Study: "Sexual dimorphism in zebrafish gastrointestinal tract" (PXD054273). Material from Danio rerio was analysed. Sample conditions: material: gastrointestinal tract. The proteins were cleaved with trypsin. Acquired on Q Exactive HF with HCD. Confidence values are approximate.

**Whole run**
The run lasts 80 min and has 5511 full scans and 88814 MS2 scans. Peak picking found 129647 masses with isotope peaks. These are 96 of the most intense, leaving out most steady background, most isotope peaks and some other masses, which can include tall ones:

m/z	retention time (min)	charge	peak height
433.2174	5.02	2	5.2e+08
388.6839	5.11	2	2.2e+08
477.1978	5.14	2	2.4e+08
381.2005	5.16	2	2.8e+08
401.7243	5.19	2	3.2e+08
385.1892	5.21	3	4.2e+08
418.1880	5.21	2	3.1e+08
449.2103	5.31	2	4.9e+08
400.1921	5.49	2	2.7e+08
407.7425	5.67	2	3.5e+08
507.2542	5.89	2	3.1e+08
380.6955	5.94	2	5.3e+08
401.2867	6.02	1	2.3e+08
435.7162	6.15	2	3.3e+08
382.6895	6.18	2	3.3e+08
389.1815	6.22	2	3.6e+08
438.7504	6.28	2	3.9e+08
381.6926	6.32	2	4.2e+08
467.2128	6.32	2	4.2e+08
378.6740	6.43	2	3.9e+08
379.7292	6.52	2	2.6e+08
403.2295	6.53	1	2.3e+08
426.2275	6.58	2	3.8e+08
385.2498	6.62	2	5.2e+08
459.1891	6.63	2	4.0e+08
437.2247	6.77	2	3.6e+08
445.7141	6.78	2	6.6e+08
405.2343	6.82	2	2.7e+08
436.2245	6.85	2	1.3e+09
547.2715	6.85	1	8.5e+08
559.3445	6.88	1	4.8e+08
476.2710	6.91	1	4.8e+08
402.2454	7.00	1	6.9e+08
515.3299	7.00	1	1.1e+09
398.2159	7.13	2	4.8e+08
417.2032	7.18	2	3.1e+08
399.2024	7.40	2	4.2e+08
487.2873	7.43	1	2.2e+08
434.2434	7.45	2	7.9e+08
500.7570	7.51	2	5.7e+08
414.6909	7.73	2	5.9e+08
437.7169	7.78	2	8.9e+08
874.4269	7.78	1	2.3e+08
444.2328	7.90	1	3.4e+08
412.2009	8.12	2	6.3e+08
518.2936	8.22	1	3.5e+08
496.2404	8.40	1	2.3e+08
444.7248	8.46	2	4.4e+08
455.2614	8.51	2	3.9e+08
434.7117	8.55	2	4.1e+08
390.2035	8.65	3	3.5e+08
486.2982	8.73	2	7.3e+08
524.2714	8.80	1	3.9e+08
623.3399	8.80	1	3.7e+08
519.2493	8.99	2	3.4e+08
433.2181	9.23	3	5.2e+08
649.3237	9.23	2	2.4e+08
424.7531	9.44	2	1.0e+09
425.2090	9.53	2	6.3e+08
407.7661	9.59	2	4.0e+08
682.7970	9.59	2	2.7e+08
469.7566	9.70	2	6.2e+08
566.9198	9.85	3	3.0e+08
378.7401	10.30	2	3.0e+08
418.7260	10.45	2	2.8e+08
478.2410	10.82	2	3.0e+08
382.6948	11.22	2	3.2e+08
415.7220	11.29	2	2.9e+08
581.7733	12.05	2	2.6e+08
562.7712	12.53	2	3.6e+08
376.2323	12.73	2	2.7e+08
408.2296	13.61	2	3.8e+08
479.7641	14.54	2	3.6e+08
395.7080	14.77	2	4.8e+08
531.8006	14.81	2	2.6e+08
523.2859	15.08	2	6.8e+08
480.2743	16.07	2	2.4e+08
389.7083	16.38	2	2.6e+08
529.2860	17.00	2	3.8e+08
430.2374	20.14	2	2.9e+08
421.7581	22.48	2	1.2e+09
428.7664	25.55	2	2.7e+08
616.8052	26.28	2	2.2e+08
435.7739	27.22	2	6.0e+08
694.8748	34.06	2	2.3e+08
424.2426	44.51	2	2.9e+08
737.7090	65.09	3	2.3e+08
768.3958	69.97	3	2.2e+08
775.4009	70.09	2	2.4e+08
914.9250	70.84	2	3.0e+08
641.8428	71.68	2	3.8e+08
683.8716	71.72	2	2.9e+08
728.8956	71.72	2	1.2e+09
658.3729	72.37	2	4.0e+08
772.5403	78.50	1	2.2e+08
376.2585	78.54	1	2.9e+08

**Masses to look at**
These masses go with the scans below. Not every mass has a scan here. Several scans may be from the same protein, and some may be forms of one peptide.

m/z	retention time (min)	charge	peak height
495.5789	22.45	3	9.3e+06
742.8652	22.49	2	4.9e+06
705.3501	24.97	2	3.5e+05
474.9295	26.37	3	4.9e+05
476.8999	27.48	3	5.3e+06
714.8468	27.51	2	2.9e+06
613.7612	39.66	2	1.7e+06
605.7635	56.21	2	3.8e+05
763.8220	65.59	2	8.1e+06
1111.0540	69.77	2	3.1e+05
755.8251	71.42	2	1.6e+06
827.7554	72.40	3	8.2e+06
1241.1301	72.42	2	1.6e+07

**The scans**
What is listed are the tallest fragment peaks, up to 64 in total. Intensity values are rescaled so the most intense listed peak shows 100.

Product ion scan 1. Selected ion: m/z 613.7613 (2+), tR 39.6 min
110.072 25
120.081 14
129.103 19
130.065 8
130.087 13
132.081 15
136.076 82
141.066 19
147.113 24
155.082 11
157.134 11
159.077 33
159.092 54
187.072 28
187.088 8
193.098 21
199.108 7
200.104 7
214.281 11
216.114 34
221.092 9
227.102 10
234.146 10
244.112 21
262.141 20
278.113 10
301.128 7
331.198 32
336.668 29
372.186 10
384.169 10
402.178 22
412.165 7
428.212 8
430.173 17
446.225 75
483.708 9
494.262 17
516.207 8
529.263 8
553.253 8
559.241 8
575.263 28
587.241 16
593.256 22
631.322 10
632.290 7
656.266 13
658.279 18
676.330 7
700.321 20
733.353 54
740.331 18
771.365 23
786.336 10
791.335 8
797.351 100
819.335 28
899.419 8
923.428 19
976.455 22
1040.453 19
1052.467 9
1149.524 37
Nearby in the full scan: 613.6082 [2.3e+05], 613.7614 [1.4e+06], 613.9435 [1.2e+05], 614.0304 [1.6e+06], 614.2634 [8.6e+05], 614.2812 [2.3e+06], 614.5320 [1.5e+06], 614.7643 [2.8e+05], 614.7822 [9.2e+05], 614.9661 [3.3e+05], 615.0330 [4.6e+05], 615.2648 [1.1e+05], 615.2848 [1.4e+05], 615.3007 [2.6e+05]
Possible identities:
  GEGWGFM(ox)PSDK [99%]
Assigned peaks: 120.081 [imm(F)], 129.103 [y1-H2O], 130.087 [y1-NH3], 147.113 [y1], 159.077 [a2], 159.092 [imm(W)], 187.072 [b2], 262.141 [y2], 301.128 [int GWG], 402.178 [a4], 412.165 [b4-H2O], 428.212 [y4-H2O], 430.173 [b4], 446.225 [y4], 483.708 [y8-NH3(2+)], 529.263 [y5-CH4SO], 593.256 [y5], 676.330 [y6-CH4SO], 733.353 [y7-CH4SO], 740.331 [y6], 797.351 [y7], 976.455 [y9-CH4SO], 1040.453 [y9]

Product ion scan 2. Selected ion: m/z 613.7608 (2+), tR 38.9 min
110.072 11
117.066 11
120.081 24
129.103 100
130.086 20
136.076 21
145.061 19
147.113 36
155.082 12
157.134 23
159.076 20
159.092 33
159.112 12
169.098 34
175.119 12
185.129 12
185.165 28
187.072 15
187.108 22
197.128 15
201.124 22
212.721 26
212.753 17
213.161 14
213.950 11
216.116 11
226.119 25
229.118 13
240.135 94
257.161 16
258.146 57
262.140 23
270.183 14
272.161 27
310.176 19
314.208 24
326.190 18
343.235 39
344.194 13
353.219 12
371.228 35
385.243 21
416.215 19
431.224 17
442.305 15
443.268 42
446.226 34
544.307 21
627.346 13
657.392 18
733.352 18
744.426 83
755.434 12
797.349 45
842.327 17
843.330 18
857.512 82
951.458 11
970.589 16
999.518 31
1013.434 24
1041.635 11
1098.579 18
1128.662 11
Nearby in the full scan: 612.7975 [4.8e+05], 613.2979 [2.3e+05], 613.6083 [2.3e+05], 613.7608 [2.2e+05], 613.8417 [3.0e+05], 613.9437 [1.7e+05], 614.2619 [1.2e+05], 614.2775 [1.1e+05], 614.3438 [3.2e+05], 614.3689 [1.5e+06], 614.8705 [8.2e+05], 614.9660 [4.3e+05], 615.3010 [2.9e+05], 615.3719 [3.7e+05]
Same precursor as scan 1. Recurring here: that scan's b2, y1, y2, y4 and y7.
Possible identities:
  GEGWGFM(ox)PSDK [80%]
Assigned peaks: 120.081 [imm(F)], 129.103 [y1-H2O], 130.086 [y1-NH3], 147.113 [y1], 159.076 [a2], 159.092 [imm(W)], 187.072 [b2], 262.140 [y2], 446.226 [y4], 733.352 [y7-CH4SO], 797.349 [y7]

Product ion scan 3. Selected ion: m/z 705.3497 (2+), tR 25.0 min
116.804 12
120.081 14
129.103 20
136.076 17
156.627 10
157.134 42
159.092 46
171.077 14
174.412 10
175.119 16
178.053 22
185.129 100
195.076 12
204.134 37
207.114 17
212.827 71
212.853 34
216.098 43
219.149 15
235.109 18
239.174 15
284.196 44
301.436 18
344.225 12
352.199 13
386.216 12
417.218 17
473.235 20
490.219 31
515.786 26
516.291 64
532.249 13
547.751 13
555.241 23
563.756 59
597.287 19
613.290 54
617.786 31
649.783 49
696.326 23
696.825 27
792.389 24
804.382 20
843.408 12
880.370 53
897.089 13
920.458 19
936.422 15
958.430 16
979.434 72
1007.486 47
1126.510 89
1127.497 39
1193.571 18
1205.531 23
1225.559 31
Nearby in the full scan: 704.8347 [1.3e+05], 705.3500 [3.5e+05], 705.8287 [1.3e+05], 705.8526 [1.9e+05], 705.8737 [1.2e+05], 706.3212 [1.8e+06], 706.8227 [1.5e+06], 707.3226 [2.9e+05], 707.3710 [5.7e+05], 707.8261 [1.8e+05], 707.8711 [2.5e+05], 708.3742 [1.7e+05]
Possible identities:
  ALVFVD(-h2o)NHDNQR [80%]
Assigned peaks: 120.081 [imm(F)], 157.134 [a2], 175.119 [y1], 185.129 [b2], 284.196 [b3], 417.218 [y3], 490.219 [y8(2+)], 532.249 [y4], 555.241 [y9-NH3(2+)], 563.756 [y9(2+)], 613.290 [y10(2+)], 880.370 [y7], 979.434 [y8], 1126.510 [y9], 1225.559 [y10]

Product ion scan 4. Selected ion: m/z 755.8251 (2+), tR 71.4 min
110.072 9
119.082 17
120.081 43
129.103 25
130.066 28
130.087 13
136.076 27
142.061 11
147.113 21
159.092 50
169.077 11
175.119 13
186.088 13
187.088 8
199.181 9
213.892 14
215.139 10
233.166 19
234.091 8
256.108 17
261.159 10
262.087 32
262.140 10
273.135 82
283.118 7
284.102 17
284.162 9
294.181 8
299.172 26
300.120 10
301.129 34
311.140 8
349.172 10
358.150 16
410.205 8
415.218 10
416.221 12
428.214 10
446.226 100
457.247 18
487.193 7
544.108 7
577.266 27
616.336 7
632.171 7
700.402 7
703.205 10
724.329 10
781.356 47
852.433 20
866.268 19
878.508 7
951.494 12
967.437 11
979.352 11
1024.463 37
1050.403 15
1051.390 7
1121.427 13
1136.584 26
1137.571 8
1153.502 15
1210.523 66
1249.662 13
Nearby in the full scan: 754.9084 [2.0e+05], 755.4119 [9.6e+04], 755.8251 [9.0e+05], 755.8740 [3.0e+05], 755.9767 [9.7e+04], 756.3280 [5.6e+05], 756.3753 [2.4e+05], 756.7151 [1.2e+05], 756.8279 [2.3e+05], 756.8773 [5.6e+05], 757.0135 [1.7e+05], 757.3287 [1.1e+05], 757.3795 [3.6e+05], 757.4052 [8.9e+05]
Relative to scan 1, the neutral mass is about 284.13 Da heavier. The peaks in common include that scan's y1, y2 and y4. Shifted by that mass: scan 1's y6 to 1024.463 (y9 here).
Possible identities:
  NWGEGWGFMPSDK [99%]
Assigned peaks: 120.081 [imm(F)], 129.103 [y1-H2O], 130.087 [y1-NH3], 147.113 [y1], 159.092 [imm(W)], 262.140 [y2], 273.135 [a2], 283.118 [b2-H2O], 284.102 [b2-NH3], 300.120 [int PSD], 301.129 [b2], 349.172 [y3], 358.150 [b3], 428.214 [y4-H2O], 446.226 [y4], 487.193 [b4], 577.266 [y5], 724.329 [y6], 781.356 [y7], 967.437 [y8], 1024.463 [y9], 1153.502 [y10], 1210.523 [y11]

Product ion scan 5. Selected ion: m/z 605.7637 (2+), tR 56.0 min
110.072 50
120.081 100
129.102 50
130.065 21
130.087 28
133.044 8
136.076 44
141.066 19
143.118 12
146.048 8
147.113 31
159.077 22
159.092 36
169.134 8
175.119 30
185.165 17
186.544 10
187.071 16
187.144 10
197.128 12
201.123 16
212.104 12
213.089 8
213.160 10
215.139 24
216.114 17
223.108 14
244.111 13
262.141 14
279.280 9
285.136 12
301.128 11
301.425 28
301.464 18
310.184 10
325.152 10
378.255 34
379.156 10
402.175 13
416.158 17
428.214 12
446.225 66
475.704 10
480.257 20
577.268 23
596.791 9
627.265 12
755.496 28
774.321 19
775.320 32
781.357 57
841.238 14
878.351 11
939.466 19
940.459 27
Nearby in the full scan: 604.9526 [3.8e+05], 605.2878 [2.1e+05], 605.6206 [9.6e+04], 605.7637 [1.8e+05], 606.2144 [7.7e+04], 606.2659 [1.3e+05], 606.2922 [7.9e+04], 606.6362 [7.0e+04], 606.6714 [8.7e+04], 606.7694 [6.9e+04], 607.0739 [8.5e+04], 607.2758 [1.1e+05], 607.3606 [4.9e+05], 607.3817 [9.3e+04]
Against scan 1, this peptide measures about 16.00 Da lighter. The peaks in common include that scan's b2, y1, y2 and y4. Moved by the same mass: scan 1's y5 to 577.268, y7 to 781.357.
Possible identities:
  GEGWGFMPSDK [99%]
Assigned peaks: 120.081 [imm(F)], 129.102 [y1-H2O], 130.087 [y1-NH3], 147.113 [y1], 159.077 [a2], 159.092 [imm(W)], 187.071 [b2], 262.141 [y2], 301.128 [int GWG], 428.214 [y4-H2O], 446.225 [y4], 475.704 [y8-NH3(2+)], 577.268 [y5], 781.357 [y7]

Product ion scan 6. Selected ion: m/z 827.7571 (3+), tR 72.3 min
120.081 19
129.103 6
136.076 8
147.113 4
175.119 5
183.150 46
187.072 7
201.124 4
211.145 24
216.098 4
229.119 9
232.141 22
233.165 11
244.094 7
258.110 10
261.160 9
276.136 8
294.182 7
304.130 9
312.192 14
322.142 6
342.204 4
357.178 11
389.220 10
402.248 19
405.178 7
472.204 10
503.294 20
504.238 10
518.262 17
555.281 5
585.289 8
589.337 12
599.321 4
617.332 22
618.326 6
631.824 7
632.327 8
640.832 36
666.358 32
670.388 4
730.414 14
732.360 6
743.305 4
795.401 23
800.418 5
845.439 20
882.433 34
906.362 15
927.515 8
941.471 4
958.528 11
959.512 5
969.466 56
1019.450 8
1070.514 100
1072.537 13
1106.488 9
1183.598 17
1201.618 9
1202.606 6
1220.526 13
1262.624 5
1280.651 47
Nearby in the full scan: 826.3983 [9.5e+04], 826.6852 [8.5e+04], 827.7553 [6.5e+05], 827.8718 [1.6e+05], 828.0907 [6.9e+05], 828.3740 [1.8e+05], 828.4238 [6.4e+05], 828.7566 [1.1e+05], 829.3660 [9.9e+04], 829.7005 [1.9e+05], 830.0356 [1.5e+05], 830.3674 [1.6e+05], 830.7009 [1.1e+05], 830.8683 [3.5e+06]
Possible identities:
  IFQEVIDLGGEPITSSEYTGIGR [99%]
Assigned peaks: 120.081 [imm(F)], 136.076 [imm(Y)], 175.119 [y1], 183.150 [int PI-CO], 187.072 [int GE], 201.124 [int EV-CO], 211.145 [int PI], 229.119 [int EV], 232.141 [y2], 233.165 [a2], 244.094 [int GGE], 258.110 [int QE], 261.160 [b2], 276.136 [int FQ], 294.182 [int PIT-H2O], 304.130 [int YTG-H2O], 312.192 [int PIT], 322.142 [int YTG], 342.204 [int EVI], 357.178 [int QEV], 389.220 [b3], 402.248 [y4], 405.178 [int FQE], 503.294 [y5], 518.262 [b4], 589.337 [a5], 599.321 [b5-H2O], 617.332 [b5], 631.824 [y12-H2O(2+)], 632.327 [y12-H2O(2+) isotope], 640.832 [y12(2+)], 666.358 [y6], 730.414 [b6], 795.401 [y7], 845.439 [b7], 882.433 [y8], 958.528 [b8], 969.466 [y9], 1070.514 [y10], 1183.598 [y11], 1201.618 [b11], 1280.651 [y12]

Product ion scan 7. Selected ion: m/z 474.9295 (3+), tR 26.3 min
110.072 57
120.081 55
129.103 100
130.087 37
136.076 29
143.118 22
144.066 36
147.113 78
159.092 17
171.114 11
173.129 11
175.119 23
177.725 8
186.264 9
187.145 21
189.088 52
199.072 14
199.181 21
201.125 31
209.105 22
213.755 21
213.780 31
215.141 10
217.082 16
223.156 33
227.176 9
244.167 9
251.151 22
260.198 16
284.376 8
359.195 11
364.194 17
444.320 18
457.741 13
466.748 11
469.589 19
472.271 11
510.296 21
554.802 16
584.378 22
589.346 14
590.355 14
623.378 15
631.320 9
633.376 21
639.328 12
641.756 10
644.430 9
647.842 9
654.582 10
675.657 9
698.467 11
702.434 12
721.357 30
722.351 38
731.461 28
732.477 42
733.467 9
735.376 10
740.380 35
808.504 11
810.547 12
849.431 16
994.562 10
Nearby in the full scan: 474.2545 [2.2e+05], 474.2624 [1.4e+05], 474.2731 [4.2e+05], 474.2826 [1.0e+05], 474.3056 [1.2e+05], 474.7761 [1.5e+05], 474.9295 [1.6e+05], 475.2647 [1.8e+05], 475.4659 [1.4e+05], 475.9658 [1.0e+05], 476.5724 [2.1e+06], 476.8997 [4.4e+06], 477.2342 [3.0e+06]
Possible identities:
  KWNGEK(cam)LSYLK [55%]
  KWNGE(cam)KLSYLK [15%]
Positional isomers that this scan does not fully resolve.
Assigned peaks for the first candidate: 129.103 [y1-H2O], 130.087 [y1-NH3], 136.076 [imm(Y)], 147.113 [y1], 159.092 [imm(W)], 260.198 [y2], 510.296 [y4], 554.802 [y9(2+)], 623.378 [y5], 639.328 [y10-NH3(2+)], 647.842 [y10(2+)], 808.504 [y6], 994.562 [y8]

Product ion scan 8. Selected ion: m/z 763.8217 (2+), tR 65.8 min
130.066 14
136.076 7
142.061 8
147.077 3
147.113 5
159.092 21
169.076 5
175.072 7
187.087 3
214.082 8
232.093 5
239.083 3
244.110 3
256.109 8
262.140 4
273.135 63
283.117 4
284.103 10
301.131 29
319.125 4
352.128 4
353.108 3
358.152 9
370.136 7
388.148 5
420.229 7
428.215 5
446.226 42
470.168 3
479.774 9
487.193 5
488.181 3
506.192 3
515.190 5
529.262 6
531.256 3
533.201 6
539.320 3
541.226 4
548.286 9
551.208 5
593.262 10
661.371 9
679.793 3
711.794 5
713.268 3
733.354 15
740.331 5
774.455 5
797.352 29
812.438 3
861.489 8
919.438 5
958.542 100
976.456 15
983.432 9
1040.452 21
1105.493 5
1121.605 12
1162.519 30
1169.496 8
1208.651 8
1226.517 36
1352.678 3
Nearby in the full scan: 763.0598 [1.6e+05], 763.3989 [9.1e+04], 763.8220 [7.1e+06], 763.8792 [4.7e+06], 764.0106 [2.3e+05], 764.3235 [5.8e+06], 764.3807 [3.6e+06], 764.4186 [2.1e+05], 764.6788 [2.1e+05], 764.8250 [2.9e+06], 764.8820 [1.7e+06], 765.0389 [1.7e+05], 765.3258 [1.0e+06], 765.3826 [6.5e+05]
Compared with scan 4, the neutral mass is about 15.99 Da heavier. Recurring here: that scan's b2, b3, b4, y1, y2 and y4. Shifted by that mass: scan 4's y5 to 593.262, y6 to 740.331, y7 to 797.352, y8 to 983.432, y9 to 1040.452.
Possible identities:
  NWGEGWGFM(ox)PSDK [99%]
Assigned peaks: 147.113 [y1], 159.092 [imm(W)], 244.110 [int WG], 262.140 [y2], 273.135 [a2], 283.117 [b2-H2O], 284.103 [b2-NH3], 301.131 [b2], 358.152 [b3], 428.215 [y4-H2O], 446.226 [y4], 470.168 [b4-NH3], 487.193 [b4], 529.262 [y5-CH4SO], 593.262 [y5], 713.268 [b6-NH3], 733.354 [y7-CH4SO], 740.331 [y6], 797.352 [y7], 919.438 [y8-CH4SO], 976.456 [y9-CH4SO], 983.432 [y8], 1040.452 [y9], 1105.493 [y10-CH4SO], 1162.519 [y11-CH4SO], 1169.496 [y10], 1226.517 [y11]
Looks chimeric with: SSGSSYPSLLQC(cam)LK [z=2] - 175.072 [b2], 232.093 [b3], 319.125 [b4], 420.229 [y3], 548.286 [y4], 661.371 [y5], 774.455 [y6], 861.489 [y7], 958.542 [y8], 1121.605 [y9]

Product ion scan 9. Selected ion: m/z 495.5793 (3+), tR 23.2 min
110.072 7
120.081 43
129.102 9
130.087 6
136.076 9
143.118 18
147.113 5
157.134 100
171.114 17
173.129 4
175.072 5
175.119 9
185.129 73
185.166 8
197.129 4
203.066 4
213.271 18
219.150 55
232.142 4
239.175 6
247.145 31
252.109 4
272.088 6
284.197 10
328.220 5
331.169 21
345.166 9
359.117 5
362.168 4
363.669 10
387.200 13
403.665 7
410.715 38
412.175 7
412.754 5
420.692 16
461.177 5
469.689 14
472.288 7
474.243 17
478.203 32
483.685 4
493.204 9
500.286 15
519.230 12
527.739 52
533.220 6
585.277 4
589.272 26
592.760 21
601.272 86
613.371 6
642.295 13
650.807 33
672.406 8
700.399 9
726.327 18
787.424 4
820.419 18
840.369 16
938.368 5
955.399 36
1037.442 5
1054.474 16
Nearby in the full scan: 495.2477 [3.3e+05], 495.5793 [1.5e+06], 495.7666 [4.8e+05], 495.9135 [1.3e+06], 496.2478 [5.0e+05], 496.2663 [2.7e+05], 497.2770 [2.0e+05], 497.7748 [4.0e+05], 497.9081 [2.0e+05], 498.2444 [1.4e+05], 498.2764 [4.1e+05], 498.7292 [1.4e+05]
Possible identities: unidentified

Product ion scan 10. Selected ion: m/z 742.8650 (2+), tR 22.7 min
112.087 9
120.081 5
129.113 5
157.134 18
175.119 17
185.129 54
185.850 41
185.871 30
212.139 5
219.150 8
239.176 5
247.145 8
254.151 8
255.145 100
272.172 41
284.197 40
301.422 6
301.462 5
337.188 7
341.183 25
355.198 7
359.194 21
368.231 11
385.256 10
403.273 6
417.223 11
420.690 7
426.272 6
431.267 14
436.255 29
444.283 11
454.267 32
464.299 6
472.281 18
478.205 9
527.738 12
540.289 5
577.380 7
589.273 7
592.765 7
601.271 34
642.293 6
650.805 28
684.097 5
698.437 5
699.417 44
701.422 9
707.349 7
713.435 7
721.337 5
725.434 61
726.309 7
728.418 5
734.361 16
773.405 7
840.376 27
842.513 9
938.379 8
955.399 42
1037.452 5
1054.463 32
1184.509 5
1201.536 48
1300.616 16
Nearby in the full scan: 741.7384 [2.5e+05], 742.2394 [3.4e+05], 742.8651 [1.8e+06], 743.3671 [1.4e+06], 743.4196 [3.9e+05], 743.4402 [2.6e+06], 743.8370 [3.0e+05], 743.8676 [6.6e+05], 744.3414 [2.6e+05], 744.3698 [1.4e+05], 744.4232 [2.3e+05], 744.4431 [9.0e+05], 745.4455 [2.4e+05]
Possible identities:
  ALVFVDNHD(cam)NQR [65%]
  ALVFVDNH(cam)DNQR [10%]
Positional isomers that this scan does not fully resolve.
Assigned peaks for the first candidate: 112.087 [imm(R-NH3)], 120.081 [imm(F)], 129.113 [imm(R)], 157.134 [a2], 175.119 [y1], 185.129 [b2], 219.150 [int VF-CO], 247.145 [int VF], 284.197 [b3], 403.273 [a4], 417.223 [y3], 420.690 [y6(2+)], 431.267 [b4], 478.205 [y7(2+)], 527.738 [y8(2+)], 589.273 [y4], 601.271 [y9(2+)], 642.293 [y10-NH3(2+)], 650.805 [y10(2+)], 707.349 [y11(2+)], 734.361 [precursor-NH3(2+)], 840.376 [y6], 938.379 [y7-NH3], 955.399 [y7], 1054.463 [y8], 1184.509 [y9-NH3], 1201.536 [y9], 1300.616 [y10]

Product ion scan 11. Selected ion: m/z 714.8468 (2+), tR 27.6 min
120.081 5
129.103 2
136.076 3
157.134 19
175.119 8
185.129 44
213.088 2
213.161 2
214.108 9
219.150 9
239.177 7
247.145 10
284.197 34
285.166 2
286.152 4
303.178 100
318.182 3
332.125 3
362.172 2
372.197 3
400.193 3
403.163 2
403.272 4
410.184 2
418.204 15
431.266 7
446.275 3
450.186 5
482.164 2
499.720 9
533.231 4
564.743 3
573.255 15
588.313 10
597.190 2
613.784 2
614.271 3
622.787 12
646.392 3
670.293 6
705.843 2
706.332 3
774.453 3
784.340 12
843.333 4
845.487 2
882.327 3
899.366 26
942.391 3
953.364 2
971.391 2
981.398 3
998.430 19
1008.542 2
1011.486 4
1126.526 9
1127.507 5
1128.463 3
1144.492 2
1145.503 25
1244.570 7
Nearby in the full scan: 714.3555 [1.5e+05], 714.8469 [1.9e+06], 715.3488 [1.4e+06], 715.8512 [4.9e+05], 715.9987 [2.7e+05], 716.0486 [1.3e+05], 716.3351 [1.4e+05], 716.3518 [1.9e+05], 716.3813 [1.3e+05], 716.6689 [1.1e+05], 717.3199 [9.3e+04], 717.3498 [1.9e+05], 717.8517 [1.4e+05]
Possible identities:
  ALVFVDNHDN(deam)QR [99%]
Assigned peaks: 120.081 [imm(F)], 157.134 [a2], 175.119 [y1], 185.129 [b2], 213.161 [int LV], 219.150 [int VF-CO], 247.145 [int VF], 284.197 [b3], 285.166 [y2-H2O], 286.152 [y2-NH3], 303.178 [y2], 362.172 [int FVD], 400.193 [y3-H2O], 403.272 [a4], 418.204 [y3], 431.266 [b4], 450.186 [y7(2+)], 482.164 [int DNHD], 499.720 [y8(2+)], 533.231 [y4], 564.743 [y9-NH3(2+)], 573.255 [y9(2+)], 613.784 [y10-H2O(2+)], 614.271 [y10-NH3(2+)], 622.787 [y10(2+)], 670.293 [y5], 705.843 [precursor-H2O(2+)], 706.332 [precursor-NH3(2+)], 784.340 [y6], 882.327 [y7-NH3], 899.366 [y7], 981.398 [y8-NH3], 998.430 [y8], 1011.486 [b9], 1126.526 [b10], 1128.463 [y9-NH3], 1145.503 [y9], 1244.570 [y10]

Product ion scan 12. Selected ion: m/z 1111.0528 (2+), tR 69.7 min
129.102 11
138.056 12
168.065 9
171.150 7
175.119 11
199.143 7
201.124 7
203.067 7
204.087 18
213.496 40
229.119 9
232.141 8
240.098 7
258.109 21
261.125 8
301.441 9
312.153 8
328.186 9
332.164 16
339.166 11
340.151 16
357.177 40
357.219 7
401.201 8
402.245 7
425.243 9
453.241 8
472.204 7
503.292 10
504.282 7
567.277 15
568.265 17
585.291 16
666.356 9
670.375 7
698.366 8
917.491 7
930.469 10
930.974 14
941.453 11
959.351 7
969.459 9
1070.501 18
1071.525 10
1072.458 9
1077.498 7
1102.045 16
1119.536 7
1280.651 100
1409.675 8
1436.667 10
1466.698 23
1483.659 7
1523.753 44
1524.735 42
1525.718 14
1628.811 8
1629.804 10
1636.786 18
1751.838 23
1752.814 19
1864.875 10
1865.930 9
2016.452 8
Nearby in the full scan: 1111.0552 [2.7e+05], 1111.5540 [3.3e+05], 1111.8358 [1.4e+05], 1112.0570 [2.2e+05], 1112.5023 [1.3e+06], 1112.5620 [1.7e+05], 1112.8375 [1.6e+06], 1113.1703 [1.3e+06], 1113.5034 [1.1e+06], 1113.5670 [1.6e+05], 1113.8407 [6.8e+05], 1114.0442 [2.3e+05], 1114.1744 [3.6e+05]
Compared with scan 6, the neutral mass is about 260.16 Da lighter. The peaks in common include scan 6's y1, y2, y4, y5, y6, y9, y10 and y12. Shifted by that mass: that scan's b4 to 258.109 (b2 here), b5 to 357.177 (b3 here), b7 to 585.291 (b5 here), b8 to 698.366 (b6 here), b11 to 941.453 (b9 here).
Possible identities:
  QEVIDLGGEPITSSEYTGIGR [99%]
Assigned peaks: 175.119 [y1], 201.124 [int EV-CO], 229.119 [int EV], 232.141 [y2], 240.098 [b2-H2O], 258.109 [b2], 328.186 [int VID], 339.166 [b3-H2O], 340.151 [b3-NH3], 357.177 [b3], 402.245 [y4], 453.241 [b4-NH3], 503.292 [y5], 567.277 [b5-H2O], 568.265 [b5-NH3], 585.291 [b5], 666.356 [y6], 670.375 [a6], 698.366 [b6], 941.453 [b9], 969.459 [y9], 1070.501 [y10], 1102.045 [precursor-H2O(2+)], 1280.651 [y12], 1409.675 [y13], 1466.698 [y14], 1523.753 [y15], 1636.786 [y16], 1751.838 [y17]

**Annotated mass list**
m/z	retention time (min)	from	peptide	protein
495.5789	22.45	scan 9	not assigned	-
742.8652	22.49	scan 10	ALVFVDNHD(cam)NQR (uncertain)	amy2a, if the peptide is right
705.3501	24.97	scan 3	ALVFVD(-h2o)NHDNQR (uncertain)	amy2a, if the peptide is right
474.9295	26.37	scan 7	KWNGEK(cam)LSYLK (uncertain)	amy2a, if the peptide is right
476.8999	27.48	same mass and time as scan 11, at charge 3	ALVFVDNHDN(deam)QR	amy2a
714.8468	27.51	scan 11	ALVFVDNHDN(deam)QR	amy2a
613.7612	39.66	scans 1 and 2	GEGWGFM(ox)PSDK	amy2a
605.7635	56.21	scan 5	GEGWGFMPSDK	amy2a
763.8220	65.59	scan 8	NWGEGWGFM(ox)PSDK	amy2a
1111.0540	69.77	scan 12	QEVIDLGGEPITSSEYTGIGR	amy2a
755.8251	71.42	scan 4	NWGEGWGFMPSDK	amy2a
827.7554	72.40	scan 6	IFQEVIDLGGEPITSSEYTGIGR	amy2a
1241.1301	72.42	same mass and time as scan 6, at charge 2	IFQEVIDLGGEPITSSEYTGIGR	amy2a

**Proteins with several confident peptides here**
- Scans 1, 4, 5, 6, 8, 11 and 12: 5 peptides of Alpha-amylase (amy2a, Q6P5J0). These scans cover residues 245-267 and 294-318 of its 512 residues. Scans 2, 3, 7 and 10 may belong here too.